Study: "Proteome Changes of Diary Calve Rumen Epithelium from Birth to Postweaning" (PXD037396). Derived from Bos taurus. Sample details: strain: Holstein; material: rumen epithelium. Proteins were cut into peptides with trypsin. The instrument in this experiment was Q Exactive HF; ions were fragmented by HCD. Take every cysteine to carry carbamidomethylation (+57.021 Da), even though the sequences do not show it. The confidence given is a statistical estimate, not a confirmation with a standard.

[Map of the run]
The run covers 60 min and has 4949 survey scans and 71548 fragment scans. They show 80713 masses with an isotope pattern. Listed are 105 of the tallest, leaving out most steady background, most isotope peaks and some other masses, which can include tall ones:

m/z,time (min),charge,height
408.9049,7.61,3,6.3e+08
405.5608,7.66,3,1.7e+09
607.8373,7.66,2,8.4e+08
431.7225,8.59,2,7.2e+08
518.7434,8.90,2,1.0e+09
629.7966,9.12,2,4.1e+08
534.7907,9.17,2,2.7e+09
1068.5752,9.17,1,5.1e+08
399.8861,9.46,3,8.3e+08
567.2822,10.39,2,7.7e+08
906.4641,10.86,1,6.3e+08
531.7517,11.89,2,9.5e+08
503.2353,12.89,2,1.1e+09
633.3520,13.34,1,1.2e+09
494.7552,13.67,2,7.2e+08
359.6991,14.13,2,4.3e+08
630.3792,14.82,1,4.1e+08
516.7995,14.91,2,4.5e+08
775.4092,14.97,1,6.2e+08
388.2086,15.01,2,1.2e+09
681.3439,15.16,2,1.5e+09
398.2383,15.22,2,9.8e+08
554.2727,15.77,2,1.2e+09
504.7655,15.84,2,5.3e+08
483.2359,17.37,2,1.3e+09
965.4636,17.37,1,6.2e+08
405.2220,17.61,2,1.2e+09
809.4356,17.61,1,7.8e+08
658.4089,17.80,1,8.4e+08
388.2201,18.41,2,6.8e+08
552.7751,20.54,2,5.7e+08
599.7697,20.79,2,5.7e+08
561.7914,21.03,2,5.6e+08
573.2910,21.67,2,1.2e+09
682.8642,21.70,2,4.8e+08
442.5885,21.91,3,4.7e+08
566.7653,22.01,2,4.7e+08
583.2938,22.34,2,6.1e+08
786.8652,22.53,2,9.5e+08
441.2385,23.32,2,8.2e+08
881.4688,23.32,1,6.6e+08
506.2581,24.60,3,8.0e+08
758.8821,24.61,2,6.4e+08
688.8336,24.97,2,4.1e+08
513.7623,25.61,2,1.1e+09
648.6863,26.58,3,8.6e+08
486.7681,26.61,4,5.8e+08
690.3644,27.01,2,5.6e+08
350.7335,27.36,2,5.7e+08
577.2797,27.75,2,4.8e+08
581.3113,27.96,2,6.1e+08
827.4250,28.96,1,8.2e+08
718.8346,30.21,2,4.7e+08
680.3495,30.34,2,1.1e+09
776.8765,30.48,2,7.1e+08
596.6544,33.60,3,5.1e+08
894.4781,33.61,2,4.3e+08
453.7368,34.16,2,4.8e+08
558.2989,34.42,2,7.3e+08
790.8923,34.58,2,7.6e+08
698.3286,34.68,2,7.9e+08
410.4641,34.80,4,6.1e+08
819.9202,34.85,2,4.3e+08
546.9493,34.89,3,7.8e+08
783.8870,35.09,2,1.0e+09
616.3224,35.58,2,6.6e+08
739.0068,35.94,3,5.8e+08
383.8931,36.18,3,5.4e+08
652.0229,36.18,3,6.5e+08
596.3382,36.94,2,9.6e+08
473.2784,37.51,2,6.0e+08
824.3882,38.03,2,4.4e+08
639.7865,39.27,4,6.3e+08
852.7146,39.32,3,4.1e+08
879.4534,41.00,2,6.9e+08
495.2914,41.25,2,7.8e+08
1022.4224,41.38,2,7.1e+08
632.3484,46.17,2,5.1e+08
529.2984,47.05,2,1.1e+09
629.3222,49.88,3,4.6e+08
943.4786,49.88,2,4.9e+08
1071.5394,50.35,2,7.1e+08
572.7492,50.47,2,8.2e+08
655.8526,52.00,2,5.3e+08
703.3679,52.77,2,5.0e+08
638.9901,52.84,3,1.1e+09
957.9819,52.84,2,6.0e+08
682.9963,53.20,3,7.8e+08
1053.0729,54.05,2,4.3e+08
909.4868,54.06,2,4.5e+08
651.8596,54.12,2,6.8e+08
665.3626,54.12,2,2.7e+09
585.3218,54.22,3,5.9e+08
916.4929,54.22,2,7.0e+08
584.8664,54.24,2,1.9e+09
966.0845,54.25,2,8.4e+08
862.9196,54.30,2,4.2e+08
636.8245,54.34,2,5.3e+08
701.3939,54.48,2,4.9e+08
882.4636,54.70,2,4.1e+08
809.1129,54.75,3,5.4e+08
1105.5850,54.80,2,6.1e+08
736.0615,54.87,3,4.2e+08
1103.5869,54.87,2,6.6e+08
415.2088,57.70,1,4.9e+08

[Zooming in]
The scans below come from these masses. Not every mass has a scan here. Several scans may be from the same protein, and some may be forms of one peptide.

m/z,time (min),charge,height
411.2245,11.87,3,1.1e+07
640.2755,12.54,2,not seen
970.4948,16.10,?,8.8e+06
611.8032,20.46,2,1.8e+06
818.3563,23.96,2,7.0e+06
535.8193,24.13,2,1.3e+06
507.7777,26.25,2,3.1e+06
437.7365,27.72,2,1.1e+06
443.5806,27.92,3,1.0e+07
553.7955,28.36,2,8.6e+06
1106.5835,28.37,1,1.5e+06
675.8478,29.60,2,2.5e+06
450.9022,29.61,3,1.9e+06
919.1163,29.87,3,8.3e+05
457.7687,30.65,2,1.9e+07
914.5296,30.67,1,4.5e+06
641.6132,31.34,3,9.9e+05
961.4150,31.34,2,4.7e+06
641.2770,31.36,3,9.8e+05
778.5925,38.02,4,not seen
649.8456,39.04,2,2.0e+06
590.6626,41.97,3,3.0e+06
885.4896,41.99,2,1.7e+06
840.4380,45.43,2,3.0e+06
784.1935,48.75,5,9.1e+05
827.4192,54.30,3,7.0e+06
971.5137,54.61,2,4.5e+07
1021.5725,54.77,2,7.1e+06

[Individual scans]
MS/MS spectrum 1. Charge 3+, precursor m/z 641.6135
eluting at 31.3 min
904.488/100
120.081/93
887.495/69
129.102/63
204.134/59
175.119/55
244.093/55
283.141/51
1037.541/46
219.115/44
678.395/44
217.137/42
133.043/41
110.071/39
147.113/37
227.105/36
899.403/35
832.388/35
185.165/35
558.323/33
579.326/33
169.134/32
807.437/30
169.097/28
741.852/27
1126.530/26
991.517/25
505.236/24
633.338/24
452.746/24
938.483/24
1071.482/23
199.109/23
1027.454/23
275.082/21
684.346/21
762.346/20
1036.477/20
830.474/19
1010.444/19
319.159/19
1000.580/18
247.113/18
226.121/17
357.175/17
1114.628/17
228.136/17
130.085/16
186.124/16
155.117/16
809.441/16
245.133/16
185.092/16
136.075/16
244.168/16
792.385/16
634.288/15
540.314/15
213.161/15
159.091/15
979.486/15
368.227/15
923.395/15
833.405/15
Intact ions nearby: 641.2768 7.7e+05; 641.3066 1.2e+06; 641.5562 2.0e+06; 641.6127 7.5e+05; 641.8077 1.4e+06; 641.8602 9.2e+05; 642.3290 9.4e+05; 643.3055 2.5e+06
Annotated peaks:
175.119 y1 +R
579.326 y4 +QYI
678.395 y5 +V
807.437 y6 +E
904.488 y7 +P
452.746 y7(2+)
991.517 y8 +S
244.093 b2 +DQ
357.175 int. EVQ
133.043 imm(C(cam))
136.075 imm(Y)
Proposed peptides:
1) DQDEGPECSPEVQYIR selected as M+1 (90%)
Protein: Desmocollin-3 (DSC3, Q28060)

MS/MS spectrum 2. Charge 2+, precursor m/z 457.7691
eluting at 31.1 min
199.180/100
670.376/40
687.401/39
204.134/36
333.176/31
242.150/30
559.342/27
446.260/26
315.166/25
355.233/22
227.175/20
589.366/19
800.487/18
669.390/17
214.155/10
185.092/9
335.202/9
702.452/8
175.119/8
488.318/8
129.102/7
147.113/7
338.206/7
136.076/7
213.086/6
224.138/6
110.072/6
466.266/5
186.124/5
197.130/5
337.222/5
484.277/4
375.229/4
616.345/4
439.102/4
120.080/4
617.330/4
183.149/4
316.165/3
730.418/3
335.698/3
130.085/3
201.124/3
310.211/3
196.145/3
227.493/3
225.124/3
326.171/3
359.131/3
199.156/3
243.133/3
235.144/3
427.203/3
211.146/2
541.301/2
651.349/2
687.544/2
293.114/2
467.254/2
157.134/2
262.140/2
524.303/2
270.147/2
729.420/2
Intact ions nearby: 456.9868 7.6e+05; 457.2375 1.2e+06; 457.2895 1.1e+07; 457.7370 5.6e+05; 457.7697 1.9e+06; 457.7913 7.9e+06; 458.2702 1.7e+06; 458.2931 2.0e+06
Annotated peaks:
175.119 y1 +R
488.318 y4 +ITV
589.366 y5 +T
702.452 y6 +L
213.086 b2 +DP
326.171 b3 +L
185.092 a2
Proposed peptides:
1) DPLTITVR (90%)
Protein: Complement C3 (C3, Q2UVX4)

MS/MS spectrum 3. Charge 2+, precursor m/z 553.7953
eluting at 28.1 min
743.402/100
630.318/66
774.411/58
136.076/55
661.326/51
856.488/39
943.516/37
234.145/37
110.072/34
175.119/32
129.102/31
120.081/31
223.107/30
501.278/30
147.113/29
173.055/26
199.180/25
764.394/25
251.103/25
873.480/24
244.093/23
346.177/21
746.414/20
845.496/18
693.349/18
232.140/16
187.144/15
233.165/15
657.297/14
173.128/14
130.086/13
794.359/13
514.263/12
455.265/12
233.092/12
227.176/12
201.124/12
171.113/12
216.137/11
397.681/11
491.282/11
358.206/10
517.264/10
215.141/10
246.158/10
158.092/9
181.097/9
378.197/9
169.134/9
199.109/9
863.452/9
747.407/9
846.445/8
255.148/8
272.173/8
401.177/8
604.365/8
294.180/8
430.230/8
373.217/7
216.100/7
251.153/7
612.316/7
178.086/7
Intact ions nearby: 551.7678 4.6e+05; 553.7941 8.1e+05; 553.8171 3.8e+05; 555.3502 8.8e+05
Annotated peaks:
175.119 y1 +R
272.173 y2 +P
373.217 y3 +T
501.278 y4 +Q
630.318 y5 +E
743.402 y6 +L
856.488 y7 +I
943.516 y8 +S
251.103 b2 +YS
158.092 y1-17
255.148 y2-17
612.316 y5-18
233.092 b2-18
346.177 b3-18
223.107 a2
136.076 imm(Y)
Proposed peptides:
1) YSILEQTPR (99%)
Protein: Desmocollin-3 (DSC3, Q28060)
Apparently also in the isolation window: REDLFIVSK, charge 2, m/z 553.81; its peaks: y1 147.113, y2 234.145, b3 401.177, b4 514.263, b5 661.326, b6 774.411, b7 873.480

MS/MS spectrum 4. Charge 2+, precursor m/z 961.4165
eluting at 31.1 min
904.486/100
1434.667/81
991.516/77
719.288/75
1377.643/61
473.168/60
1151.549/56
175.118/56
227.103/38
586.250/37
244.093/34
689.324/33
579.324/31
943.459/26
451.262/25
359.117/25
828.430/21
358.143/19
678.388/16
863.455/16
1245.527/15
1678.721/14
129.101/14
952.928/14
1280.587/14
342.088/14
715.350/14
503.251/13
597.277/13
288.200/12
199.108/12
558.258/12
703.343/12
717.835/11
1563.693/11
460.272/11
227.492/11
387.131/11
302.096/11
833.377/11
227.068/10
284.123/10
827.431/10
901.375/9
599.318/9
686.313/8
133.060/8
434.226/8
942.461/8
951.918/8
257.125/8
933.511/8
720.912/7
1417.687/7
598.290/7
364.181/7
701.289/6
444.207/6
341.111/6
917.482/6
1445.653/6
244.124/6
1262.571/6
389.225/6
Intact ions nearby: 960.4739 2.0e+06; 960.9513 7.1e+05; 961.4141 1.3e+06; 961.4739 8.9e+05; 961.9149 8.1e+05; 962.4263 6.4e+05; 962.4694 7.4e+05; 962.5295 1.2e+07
Annotated peaks:
175.118 y1 +R
288.200 y2 +I
451.262 y3 +Y
579.324 y4 +Q
678.388 y5 +V
904.486 y7 +PE
991.516 y8 +S
1151.549 y9 +C
1280.587 y10 +E
1377.643 y11 +P
689.324 y11(2+)
1434.667 y12 +G
717.835 y12(2+)
1563.693 y13 +E
1678.721 y14 +D
244.093 b2 +DQ
359.117 b3 +D
1262.571 y10-18
227.068 b2-17
341.111 b3-18
342.088 b3-17
199.108 int. PE-28
227.103 int. PE
284.123 int. EGP
302.096 int. DEG
387.131 int. PEC
Proposed peptides:
1) DQDEGPECSPEVQYIR (99%)
Protein: Desmocollin-3 (DSC3, Q28060)

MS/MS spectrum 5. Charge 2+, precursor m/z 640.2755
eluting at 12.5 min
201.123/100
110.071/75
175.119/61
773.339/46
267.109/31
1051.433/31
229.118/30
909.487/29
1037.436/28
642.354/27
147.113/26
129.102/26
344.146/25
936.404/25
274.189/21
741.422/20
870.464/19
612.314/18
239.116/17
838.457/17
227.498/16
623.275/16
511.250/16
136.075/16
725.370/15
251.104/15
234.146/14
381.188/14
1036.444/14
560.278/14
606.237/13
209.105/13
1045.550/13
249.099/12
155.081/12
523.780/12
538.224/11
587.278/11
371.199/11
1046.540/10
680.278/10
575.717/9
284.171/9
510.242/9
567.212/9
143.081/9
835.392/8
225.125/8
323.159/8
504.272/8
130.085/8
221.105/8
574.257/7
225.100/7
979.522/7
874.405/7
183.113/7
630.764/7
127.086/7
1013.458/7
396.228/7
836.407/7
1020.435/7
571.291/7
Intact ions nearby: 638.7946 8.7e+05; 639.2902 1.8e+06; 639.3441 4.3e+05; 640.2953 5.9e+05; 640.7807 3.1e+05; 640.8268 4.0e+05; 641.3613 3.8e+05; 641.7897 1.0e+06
Annotated peaks:
147.113 y1 +K
284.171 y2 +H
371.199 y3 +S
587.278 y5 +TD
773.339 y7 +GE
936.404 y8 +Y
1051.433 y9 +D
229.118 b2 +DL
344.146 b3 +D
129.102 y1-18
130.085 y1-17
574.257 y10-17(2+)
201.123 a2
110.071 imm(H)
136.075 imm(Y)
Proposed peptides:
1) DLDYGETDSHK (99%)
Protein: Transmembrane protein 40 (TMEM40, G3X8F9)

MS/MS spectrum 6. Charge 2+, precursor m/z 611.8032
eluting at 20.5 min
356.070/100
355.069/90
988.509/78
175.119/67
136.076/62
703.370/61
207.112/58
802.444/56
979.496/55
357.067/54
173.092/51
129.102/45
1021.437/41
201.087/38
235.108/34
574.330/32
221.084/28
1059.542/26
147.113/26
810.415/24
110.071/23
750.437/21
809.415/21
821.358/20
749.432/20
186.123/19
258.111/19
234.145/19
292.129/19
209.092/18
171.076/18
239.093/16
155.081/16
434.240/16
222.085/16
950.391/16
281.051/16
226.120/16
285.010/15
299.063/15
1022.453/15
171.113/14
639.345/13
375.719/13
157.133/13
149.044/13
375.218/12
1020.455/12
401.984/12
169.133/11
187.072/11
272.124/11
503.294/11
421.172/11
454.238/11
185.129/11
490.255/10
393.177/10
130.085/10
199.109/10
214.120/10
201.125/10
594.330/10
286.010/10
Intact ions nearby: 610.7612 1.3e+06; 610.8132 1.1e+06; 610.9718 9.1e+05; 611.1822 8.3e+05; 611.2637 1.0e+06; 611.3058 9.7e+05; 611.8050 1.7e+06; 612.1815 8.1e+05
Annotated peaks:
175.119 y1 +R
503.294 y4 +SQL
574.330 y5 +A
703.370 y6 +E
802.444 y7 +V
988.509 y9 +GE
1059.542 y10 +A
235.108 b2 +YA
292.129 b3 +G
421.172 b4 +E
207.112 a2
393.177 a4
136.076 imm(Y)
Proposed peptides:
1) YAGEVEASQLR (99%)
Protein: Transmembrane protein 40 (TMEM40, G3X8F9)

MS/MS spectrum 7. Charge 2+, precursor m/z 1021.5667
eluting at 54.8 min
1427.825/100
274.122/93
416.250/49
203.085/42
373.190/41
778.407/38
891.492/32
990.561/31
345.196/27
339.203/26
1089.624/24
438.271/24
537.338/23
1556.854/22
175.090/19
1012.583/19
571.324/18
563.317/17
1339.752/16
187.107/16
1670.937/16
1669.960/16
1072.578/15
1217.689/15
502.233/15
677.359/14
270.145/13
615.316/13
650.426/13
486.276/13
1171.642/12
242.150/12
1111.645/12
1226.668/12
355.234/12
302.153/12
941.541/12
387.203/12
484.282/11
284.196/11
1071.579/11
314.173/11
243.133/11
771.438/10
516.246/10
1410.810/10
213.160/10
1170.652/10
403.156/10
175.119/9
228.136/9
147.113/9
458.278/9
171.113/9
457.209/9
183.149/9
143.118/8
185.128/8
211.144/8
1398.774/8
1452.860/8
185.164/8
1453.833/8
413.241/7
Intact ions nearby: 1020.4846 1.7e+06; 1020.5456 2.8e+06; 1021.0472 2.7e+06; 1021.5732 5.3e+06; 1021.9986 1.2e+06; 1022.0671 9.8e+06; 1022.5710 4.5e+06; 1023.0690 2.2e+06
Annotated peaks:
147.113 y1 +K
416.250 y4 +PAT
563.317 y5 +F
677.359 y6 +N
778.407 y7 +T
891.492 y8 +I
990.561 y9 +V
1089.624 y10 +V
1217.689 y11 +Q
1427.825 y13 +PL
1556.854 y14 +E
1669.960 y15 +L
203.085 b2 +AM
274.122 b3 +A
373.190 b4 +V
486.276 b5 +L
615.316 b6 +E
1410.810 y13-17
175.090 a2
345.196 a4
458.278 a5
143.118 int. AV-28
171.113 int. AV
183.149 int. PL-28
185.164 int. VL-28
211.144 int. PL
213.160 int. VL
228.136 int. QV
242.150 int. LQ
243.133 int. LE
270.145 int. PAT
284.196 int. AVL
302.153 int. MAV
339.203 int. PLQ
413.241 int. AVLE
438.271 int. PLQV
537.338 int. PLQVV
650.426 int. PLQVVI
Proposed peptides:
1) AMAVLEPLQVVITNFPATK (99%)
Protein: Glutamine--tRNA ligase (QARS1, Q3MHH4)

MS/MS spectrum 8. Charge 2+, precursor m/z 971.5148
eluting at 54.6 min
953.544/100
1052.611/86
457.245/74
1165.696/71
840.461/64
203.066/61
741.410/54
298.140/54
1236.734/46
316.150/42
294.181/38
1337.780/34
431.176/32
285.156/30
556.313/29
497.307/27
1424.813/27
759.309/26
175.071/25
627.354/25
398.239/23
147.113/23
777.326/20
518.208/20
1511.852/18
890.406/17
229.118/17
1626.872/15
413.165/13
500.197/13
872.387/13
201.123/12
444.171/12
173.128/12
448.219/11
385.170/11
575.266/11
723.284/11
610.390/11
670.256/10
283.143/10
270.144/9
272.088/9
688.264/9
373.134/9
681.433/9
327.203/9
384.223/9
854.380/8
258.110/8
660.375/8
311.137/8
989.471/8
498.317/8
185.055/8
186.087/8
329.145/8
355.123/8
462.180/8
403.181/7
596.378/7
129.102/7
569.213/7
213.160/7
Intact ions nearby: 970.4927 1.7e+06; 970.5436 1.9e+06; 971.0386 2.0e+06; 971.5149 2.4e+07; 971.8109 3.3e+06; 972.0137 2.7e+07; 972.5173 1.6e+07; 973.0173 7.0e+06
Annotated peaks:
147.113 y1 +K
294.181 y2 +F
457.245 y3 +Y
556.313 y4 +V
627.354 y5 +A
840.461 y7 +VN
953.544 y8 +L
1052.611 y9 +V
1165.696 y10 +L
1236.734 y11 +A
1337.780 y12 +T
1424.813 y13 +S
1511.852 y14 +S
1626.872 y15 +D
203.066 b2 +DS
316.150 b3 +L
431.176 b4 +D
518.208 b5 +S
777.326 b8 +STA
890.406 b9 +L
989.471 b10 +V
129.102 y1-18
185.055 b2-18
298.140 b3-18
413.165 b4-18
500.197 b5-18
759.309 b8-18
175.071 a2
403.181 a4
173.128 int. SL-28
186.087 int. NA
201.123 int. SL
213.160 int. LV
229.118 int. LD
283.143 int. YF-28
285.156 int. VNA
311.137 int. YF
327.203 int. LVN
384.223 int. VNAV
398.239 int. LVNA
448.219 int. NAVY
Proposed peptides:
1) DSLDSSTALVLVNAVYFK (75%)

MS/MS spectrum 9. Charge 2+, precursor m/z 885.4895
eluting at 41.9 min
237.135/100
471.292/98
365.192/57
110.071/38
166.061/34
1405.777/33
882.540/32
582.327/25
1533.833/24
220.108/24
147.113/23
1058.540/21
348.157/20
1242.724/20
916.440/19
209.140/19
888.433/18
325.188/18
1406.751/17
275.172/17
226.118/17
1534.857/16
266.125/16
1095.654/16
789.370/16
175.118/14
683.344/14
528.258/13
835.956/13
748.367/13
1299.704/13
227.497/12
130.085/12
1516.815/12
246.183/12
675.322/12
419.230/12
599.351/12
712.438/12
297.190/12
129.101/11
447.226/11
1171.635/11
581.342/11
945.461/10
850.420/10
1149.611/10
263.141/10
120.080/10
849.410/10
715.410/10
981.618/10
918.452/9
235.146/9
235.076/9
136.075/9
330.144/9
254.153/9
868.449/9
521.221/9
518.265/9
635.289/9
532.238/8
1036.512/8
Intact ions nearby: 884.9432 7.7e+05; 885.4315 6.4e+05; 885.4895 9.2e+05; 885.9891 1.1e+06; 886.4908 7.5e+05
Annotated peaks:
147.113 y1 +K
246.183 y2 +V
471.292 y5 +PGA
599.351 y6 +Q
712.438 y7 +I
882.540 y9 +GL
981.618 y10 +V
1095.654 y11 +N
1242.724 y12 +F
1405.777 y13 +Y
1533.833 y14 +Q
835.956 y15(2+) +H
237.135 b2 +VH
365.192 b3 +Q
528.258 b4 +Y
675.322 b5 +F
789.370 b6 +N
888.433 b7 +V
945.461 b8 +G
1058.540 b9 +L
1171.635 b10 +I
1299.704 b11 +Q
129.101 y1-18
130.085 y1-17
582.327 y6-17
1516.815 y14-17
209.140 a2
226.118 int. QP
266.125 int. HQ
325.188 int. PGAV
110.071 imm(H)
120.080 imm(F)
136.075 imm(Y)
Proposed peptides:
1) VHQYFNVGLIQPGAVK (99%)
Protein: Complement C3 (C3, Q2UVX4)

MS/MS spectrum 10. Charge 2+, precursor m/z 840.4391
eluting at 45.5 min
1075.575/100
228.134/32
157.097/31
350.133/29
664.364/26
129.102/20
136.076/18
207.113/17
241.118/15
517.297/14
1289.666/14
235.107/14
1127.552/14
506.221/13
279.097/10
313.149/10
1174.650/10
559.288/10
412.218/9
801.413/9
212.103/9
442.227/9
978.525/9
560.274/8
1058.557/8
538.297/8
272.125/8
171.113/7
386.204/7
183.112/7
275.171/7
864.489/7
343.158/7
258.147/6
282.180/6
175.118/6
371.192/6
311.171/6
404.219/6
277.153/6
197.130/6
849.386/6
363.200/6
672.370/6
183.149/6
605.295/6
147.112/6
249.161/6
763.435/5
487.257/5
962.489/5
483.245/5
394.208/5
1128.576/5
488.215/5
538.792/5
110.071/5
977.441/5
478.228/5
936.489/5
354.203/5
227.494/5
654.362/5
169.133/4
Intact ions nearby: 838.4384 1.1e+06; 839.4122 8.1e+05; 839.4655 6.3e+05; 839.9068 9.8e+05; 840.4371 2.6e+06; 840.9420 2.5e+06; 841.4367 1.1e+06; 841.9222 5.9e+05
Annotated peaks:
147.112 y1 +K
275.171 y2 +Q
404.219 y3 +E
517.297 y4 +L
664.364 y5 +F
763.435 y6 +V
864.489 y7 +T
978.525 y8 +N
1075.575 y9 +P
538.297 y9(2+)
1174.650 y10 +V
1289.666 y11 +D
157.097 b2 +GV
228.134 b3 +A
506.221 b5 +YD
605.295 b6 +V
258.147 y2-17
386.204 y3-18
1058.557 y9-17
488.215 b5-18
129.102 a2
478.228 a5
169.133 int. VP-28
171.113 int. VA
197.130 int. VP
207.113 int. AY-28
212.103 int. PN
235.107 int. AY
279.097 int. YD
311.171 int. VPN
313.149 int. PNT
350.133 int. AYD
371.192 int. LEQ
412.218 int. VPNT
559.288 int. PNTVF
672.370 int. PNTVFL
136.076 imm(Y)
Proposed peptides:
1) GVAYDVPNTVFLEQK (99%)
Protein: Lanosterol 14-alpha demethylase (CYP51A1, Q4PJW3)

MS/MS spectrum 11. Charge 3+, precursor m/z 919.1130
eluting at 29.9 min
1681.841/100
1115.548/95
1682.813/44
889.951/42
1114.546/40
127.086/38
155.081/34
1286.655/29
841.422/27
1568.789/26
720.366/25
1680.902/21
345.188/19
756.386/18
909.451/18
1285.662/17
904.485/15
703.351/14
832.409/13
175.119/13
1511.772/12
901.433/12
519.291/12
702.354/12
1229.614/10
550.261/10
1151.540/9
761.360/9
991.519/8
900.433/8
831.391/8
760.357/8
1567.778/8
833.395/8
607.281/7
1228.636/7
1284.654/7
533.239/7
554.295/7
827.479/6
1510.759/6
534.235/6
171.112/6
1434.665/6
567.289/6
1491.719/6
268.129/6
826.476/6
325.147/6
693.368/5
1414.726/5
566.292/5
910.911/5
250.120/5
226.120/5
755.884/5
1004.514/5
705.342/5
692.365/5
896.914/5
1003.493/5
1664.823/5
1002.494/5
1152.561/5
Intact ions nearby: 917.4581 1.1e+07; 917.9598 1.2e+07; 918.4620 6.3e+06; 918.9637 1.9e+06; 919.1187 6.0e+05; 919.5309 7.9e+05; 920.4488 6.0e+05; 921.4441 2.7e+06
Against scan 4, this peptide measures about 833.50 Da heavier. The peaks in common include that scan's y1, y7, y8, y9 and y12.
Annotated peaks:
175.119 y1 +R
904.485 y7
991.519 y8 +S
1151.540 y9 +C
1434.665 y12 +GPE
171.112 b2 +AV
Proposed peptides:
1) AVVTVHVKDQDEGPECSPEVQYIR (90%)
Protein: Desmocollin-3 (DSC3, Q28060)

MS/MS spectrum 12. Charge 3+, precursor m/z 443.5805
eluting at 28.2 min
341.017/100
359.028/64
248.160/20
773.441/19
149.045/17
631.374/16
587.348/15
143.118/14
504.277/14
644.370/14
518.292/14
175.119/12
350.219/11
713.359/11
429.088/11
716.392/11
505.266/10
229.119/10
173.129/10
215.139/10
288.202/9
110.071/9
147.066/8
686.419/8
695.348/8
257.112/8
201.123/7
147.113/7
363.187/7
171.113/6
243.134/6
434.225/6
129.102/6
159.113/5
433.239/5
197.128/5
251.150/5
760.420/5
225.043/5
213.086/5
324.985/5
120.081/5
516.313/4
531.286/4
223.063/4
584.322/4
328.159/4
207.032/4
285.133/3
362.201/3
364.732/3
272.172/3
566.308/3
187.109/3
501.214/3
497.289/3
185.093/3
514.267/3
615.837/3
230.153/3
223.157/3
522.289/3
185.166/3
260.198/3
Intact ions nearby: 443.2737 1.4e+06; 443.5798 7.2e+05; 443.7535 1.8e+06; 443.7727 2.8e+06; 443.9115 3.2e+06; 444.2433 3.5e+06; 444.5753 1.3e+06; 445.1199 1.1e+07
Annotated peaks:
175.119 y1 +R
288.202 y2 +I
516.313 y4 +VE
644.370 y5 +Q
522.289 y8(2+) +RNE
187.109 b2 +SV
159.113 a2
Proposed peptides:
1) SVVRNEQVEIR (75%)
Protein: Complement C3 (C3, Q2UVX4), if the peptide is right

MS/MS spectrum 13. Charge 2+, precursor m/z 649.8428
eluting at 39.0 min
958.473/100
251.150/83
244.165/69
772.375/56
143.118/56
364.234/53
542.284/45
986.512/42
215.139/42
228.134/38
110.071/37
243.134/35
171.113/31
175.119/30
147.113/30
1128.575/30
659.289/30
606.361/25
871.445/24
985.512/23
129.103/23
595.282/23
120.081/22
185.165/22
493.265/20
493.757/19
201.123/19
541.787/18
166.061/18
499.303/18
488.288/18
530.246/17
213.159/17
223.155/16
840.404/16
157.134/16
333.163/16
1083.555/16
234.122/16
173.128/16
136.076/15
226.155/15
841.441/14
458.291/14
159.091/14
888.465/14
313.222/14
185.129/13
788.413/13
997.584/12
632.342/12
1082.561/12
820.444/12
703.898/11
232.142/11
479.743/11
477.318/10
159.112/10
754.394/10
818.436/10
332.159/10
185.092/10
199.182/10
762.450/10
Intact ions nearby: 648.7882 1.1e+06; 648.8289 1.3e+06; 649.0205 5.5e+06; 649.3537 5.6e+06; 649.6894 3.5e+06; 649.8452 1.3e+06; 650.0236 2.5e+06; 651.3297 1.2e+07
Annotated peaks:
175.119 y1 +R
530.246 y4 +MSH
659.289 y5 +E
772.375 y6 +L
871.445 y7 +V
958.473 y8 +S
479.743 y8(2+)
1128.575 y10 +GI
171.113 b2 +GI
228.134 b3 +G
143.118 a2
110.071 imm(H)
Proposed peptides:
1) GIGISVLEMSHR (90%)
Protein: Phosphoserine aminotransferase (PSAT1, A0A3S5ZPF7)
Apparently also in the isolation window: LHIIEVGTPPTGNQPFPK, charge 3, m/z 649.02; its peaks: y1 147.113, y2 244.165, b2 251.150, b3 364.234, b4 477.318, y4 488.288, b5 606.361, b7 762.450, y9 985.512, y10 1082.561

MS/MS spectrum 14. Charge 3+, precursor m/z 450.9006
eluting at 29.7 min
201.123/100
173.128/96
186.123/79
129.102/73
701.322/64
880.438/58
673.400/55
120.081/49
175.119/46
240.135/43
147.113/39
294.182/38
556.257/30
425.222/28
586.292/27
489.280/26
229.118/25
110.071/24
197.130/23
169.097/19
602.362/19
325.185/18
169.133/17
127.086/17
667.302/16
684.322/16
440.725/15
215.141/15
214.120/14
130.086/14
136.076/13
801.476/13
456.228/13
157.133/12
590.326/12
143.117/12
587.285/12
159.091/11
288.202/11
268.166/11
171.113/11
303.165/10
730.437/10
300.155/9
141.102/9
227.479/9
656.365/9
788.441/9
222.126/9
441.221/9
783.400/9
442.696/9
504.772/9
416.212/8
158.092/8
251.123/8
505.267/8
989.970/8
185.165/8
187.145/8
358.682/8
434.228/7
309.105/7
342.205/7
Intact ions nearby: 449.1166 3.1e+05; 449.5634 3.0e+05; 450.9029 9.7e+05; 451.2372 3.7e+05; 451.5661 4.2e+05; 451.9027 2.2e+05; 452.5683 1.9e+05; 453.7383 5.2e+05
Annotated peaks:
147.113 y1 +K
294.182 y2 +F
425.222 y3 +M
556.257 y4 +M
684.322 y5 +Q
880.438 y7 +PV
440.725 y7(2+)
504.772 y8(2+) +K
214.120 b2 +NV
129.102 y1-18
130.086 y1-17
325.185 b6-18(2+)
186.123 a2
456.228 int. PVQM
120.081 imm(F)
Proposed peptides:
1) NVEKPVQMMFK (99%)
Protein: Serpin B6 (SERPINB6, O02739)

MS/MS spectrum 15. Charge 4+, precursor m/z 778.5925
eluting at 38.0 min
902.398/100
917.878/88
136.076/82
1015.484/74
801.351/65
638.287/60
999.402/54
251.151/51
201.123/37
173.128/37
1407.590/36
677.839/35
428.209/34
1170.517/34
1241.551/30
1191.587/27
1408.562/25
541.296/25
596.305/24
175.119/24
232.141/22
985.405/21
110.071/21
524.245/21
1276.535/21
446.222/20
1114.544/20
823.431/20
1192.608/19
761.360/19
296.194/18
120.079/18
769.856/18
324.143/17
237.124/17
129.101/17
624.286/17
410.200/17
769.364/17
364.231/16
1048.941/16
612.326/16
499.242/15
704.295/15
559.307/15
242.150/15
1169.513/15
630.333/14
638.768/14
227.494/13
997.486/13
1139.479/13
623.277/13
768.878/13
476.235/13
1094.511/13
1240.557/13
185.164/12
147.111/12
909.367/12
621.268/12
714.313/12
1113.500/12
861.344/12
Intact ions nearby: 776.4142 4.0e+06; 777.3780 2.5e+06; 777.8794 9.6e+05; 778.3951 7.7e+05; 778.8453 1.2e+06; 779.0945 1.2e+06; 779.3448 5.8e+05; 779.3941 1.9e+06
Annotated peaks:
175.119 y1 +R
232.141 y2 +G
524.245 y4 +YE
638.287 y5 +N
801.351 y6 +Y
902.398 y7 +T
1015.484 y8 +L
1114.544 y9 +V
251.151 b2 +LH
364.231 b3 +L
1139.479 b9
1276.535 b10 +H
638.768 b10(2+)
1407.590 b11 +M
704.295 b11(2+)
917.878 b15(2+)
999.402 b16(2+) +Y
1048.941 b17(2+) +V
621.268 y5-17
997.486 y8-18
499.242 y8-18(2+)
909.367 b15-17(2+)
110.071 imm(H)
136.076 imm(Y)
Proposed peptides:
1) LHLCNQDEEHMPSQDYVLTYNYEGR (99%)
Protein: Desmocollin-3 (DSC3, Q28060)

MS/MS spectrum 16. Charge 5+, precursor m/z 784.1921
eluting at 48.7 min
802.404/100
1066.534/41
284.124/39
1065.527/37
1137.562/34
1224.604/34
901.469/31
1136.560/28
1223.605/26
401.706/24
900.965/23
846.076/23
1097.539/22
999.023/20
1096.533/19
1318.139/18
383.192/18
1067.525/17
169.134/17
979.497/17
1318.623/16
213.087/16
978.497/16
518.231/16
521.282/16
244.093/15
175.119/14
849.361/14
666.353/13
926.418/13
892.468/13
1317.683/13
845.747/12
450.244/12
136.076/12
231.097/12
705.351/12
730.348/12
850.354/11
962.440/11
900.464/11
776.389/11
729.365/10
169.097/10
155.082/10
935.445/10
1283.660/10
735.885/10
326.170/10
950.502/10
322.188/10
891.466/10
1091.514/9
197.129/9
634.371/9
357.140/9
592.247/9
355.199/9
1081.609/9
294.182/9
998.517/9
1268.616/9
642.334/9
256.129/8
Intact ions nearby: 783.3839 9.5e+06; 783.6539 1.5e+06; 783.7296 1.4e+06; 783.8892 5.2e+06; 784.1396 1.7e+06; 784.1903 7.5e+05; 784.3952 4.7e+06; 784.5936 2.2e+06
Annotated peaks:
175.119 y1 +R
705.351 y7
802.404 y8 +P
401.706 y8(2+)
901.469 y9 +V
1283.660 y13
642.334 y13(2+)
518.231 b11(2+)
730.348 b15(2+)
729.365 b21(3+)
845.747 b24(3+) +YEG
776.389 y16-17(2+)
978.497 y19-17(2+)
284.124 int. GEP
383.192 int. EGVP
136.076 imm(Y)
846.076 b24(3+) isotope
Proposed peptides:
1) RGGSPGAEHGEPDVLKDELQLYEGVPGEVVPSGESGLR (60%)
Protein: Transmembrane protein 40 (TMEM40, G3X8F9), if the peptide is right

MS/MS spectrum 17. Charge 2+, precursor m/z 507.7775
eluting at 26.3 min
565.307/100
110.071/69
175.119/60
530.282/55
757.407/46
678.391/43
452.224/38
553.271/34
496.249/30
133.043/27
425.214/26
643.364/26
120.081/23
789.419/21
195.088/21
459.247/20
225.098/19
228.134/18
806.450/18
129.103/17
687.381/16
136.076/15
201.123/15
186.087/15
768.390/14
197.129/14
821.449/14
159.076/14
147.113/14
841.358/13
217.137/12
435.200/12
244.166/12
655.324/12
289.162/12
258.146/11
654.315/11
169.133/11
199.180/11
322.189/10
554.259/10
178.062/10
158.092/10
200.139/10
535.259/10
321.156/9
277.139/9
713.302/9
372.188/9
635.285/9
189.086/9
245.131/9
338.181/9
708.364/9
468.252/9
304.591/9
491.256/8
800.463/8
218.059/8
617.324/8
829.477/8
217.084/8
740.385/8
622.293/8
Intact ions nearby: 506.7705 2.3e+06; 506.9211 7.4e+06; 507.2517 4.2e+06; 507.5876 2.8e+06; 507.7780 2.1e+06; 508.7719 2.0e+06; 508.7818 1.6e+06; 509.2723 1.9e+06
Annotated peaks:
175.119 y1 +R
322.189 y2 +F
459.247 y3 +H
530.282 y4 +A
643.364 y5 +I
757.407 y6 +N
258.146 b3 +SGL
372.188 b4 +N
158.092 y1-17
740.385 y6-17
468.252 b5-17
338.181 b7-18(2+)
110.071 imm(H)
120.081 imm(F)
Proposed peptides:
1) SGLNIAHFR (99%)
Protein: Lanosterol 14-alpha demethylase (CYP51A1, Q4PJW3)

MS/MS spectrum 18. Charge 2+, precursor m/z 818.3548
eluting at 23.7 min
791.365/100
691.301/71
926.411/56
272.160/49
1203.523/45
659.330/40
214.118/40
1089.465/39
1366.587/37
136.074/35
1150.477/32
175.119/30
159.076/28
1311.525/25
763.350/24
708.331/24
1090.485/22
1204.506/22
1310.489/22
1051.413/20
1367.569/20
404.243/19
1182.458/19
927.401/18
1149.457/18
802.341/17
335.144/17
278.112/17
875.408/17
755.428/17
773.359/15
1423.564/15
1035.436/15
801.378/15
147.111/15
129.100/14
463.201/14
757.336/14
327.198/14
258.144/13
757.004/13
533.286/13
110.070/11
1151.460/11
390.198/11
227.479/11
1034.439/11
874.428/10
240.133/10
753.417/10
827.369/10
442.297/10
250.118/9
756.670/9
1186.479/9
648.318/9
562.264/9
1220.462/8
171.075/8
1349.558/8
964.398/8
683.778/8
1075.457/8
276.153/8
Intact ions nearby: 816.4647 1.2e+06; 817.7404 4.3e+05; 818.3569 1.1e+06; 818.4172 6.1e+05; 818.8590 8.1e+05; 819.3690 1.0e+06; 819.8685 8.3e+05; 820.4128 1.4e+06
Annotated peaks:
175.119 y1 +R
335.144 y2 +C
463.201 y3 +Q
562.264 y4 +V
659.330 y5 +P
773.359 y6 +N
874.428 y7 +T
1034.439 y8 +C
1149.457 y9 +D
214.118 b2 +VN
327.198 b3 +L
Proposed peptides:
1) VNLCDCTNPVQCR (99%)
Protein: Desmocollin-3 (DSC3, Q28060)

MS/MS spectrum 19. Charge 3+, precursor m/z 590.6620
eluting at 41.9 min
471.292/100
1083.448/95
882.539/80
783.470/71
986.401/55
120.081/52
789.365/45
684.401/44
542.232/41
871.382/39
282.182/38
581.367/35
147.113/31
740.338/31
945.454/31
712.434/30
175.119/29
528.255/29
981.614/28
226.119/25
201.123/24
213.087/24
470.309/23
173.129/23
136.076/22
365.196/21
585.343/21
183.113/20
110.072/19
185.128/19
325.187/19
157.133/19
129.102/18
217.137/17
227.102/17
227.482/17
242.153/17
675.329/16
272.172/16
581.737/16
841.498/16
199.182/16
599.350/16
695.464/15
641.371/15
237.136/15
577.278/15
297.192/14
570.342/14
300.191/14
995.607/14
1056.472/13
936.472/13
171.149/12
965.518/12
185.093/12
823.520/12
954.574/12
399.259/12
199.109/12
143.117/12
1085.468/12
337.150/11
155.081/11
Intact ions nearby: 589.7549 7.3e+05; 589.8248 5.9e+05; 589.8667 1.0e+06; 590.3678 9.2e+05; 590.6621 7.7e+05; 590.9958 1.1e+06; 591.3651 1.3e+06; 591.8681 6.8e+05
Same neutral mass as scan 9, in a different charge state and at about the same time. Recurring here: scan 9's b6, b8, y1, y5, y6, y7, y9 and y10.
Annotated peaks:
147.113 y1 +K
471.292 y5
599.350 y6 +Q
712.434 y7 +I
882.539 y9 +GL
981.614 y10 +V
237.136 b2 +VH
365.196 b3 +Q
528.255 b4 +Y
675.329 b5 +F
789.365 b6 +N
945.454 b8 +VG
129.102 y1-18
300.191 y3-17
226.119 int. PGA
325.187 int. PGAV
110.072 imm(H)
120.081 imm(F)
136.076 imm(Y)
Proposed peptides:
1) VHQYFNVGLIQPGAVK (99%)
Protein: Complement C3 (C3, Q2UVX4)

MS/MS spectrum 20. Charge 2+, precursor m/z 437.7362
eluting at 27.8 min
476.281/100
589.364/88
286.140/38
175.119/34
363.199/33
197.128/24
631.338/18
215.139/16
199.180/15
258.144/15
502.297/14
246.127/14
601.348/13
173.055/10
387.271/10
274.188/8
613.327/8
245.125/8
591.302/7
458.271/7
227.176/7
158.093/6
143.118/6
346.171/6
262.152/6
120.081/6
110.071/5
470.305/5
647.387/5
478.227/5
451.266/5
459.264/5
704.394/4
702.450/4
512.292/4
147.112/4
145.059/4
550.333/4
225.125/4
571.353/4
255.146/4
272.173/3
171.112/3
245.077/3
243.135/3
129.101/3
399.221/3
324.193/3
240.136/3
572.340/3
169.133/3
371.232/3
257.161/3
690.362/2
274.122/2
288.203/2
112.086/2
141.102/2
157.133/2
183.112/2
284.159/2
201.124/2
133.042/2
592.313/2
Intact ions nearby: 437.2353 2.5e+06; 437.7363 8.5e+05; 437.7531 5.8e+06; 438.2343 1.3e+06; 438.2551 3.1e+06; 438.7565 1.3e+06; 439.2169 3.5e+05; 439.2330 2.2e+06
Annotated peaks:
175.119 y1 +R
274.188 y2 +V
387.271 y3 +L
502.297 y4 +D
631.338 y5 +E
243.135 b2 +EL
158.093 y1-17
257.161 y2-17
613.327 y5-18
225.125 b2-18
215.139 a2
112.086 imm(R-17)
Proposed peptides:
1) ELEDLVR selected as M+1 (90%)
Protein: NAD-dependent protein deacetylase sirtuin-2 (SIRT2, F6QK60)

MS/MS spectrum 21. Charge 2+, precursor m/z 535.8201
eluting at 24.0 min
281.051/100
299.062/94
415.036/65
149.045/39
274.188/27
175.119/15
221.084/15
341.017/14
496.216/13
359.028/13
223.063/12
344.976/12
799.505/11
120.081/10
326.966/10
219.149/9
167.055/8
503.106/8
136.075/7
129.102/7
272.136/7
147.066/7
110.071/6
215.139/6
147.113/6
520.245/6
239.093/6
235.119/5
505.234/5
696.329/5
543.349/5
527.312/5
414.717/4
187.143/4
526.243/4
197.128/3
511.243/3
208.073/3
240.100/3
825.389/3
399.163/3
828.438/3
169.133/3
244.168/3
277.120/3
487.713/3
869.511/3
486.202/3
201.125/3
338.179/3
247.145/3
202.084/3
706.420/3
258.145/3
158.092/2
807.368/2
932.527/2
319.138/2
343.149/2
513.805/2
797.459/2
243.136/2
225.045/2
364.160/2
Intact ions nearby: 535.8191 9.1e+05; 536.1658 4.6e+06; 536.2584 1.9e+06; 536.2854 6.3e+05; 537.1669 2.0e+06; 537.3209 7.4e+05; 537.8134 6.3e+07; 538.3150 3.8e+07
Annotated peaks:
175.119 y1 +R
274.188 y2 +V
799.505 y7
272.136 b2 +RD
797.459 b7
158.092 y1-17
527.312 precursor-17(2+)
Proposed peptides:
1) RDPLTITVR (90%)
Protein: Complement C3 (C3, Q2UVX4)

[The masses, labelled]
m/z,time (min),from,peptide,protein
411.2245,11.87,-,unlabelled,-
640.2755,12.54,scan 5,DLDYGETDSHK,TMEM40
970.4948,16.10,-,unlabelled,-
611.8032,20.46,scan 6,YAGEVEASQLR,TMEM40
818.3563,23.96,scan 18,VNLCDCTNPVQCR,DSC3
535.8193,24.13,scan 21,RDPLTITVR,C3
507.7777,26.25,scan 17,SGLNIAHFR,CYP51A1
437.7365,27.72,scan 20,ELEDLVR selected as M+1,SIRT2
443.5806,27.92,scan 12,SVVRNEQVEIR (uncertain),"C3, if the peptide is right"
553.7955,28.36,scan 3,YSILEQTPR,DSC3
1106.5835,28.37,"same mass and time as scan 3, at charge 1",YSILEQTPR,DSC3
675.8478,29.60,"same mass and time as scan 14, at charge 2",NVEKPVQMMFK,SERPINB6
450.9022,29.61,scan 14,NVEKPVQMMFK,SERPINB6
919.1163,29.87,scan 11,AVVTVHVKDQDEGPECSPEVQYIR,DSC3
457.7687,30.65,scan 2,DPLTITVR,C3
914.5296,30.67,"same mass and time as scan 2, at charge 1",DPLTITVR,C3
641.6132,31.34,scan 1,DQDEGPECSPEVQYIR selected as M+1,DSC3
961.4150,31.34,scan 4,DQDEGPECSPEVQYIR,DSC3
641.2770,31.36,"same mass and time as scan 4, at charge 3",DQDEGPECSPEVQYIR,DSC3
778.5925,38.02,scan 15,LHLCNQDEEHMPSQDYVLTYNYEGR,DSC3
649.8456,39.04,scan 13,GIGISVLEMSHR,PSAT1
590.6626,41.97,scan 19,VHQYFNVGLIQPGAVK,C3
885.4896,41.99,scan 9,VHQYFNVGLIQPGAVK,C3
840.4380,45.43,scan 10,GVAYDVPNTVFLEQK,CYP51A1
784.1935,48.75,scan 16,RGGSPGAEHGEPDVLKDELQLYEGVPGEVVPSGESGLR (uncertain),"TMEM40, if the peptide is right"
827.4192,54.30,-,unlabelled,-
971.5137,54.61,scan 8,DSLDSSTALVLVNAVYFK (uncertain),-
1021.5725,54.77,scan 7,AMAVLEPLQVVITNFPATK,QARS1

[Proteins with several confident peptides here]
- Scans 1, 3, 4, 11, 15 and 18: 5 peptides of Desmocollin-3 (DSC3, Q28060). These scans cover residues 281-289, 456-479, 666-678 and 833-857 of its 896 residues.
- Scans 2, 9, 19 and 21: 3 peptides of Complement C3 (C3, Q2UVX4). These scans cover residues 415-423 and 1461-1476 of its 1661 residues. Scan 12 may belong here too.
- Scans 5 and 6: 2 peptides of Transmembrane protein 40 (TMEM40, G3X8F9). These scans cover residues 19-29 and 141-151 of its 234 residues. Scan 16 may belong here too.
- Scans 10 and 17: 2 peptides of Lanosterol 14-alpha demethylase (CYP51A1, Q4PJW3). These scans cover residues 141-155 and 160-168 of its 502 residues.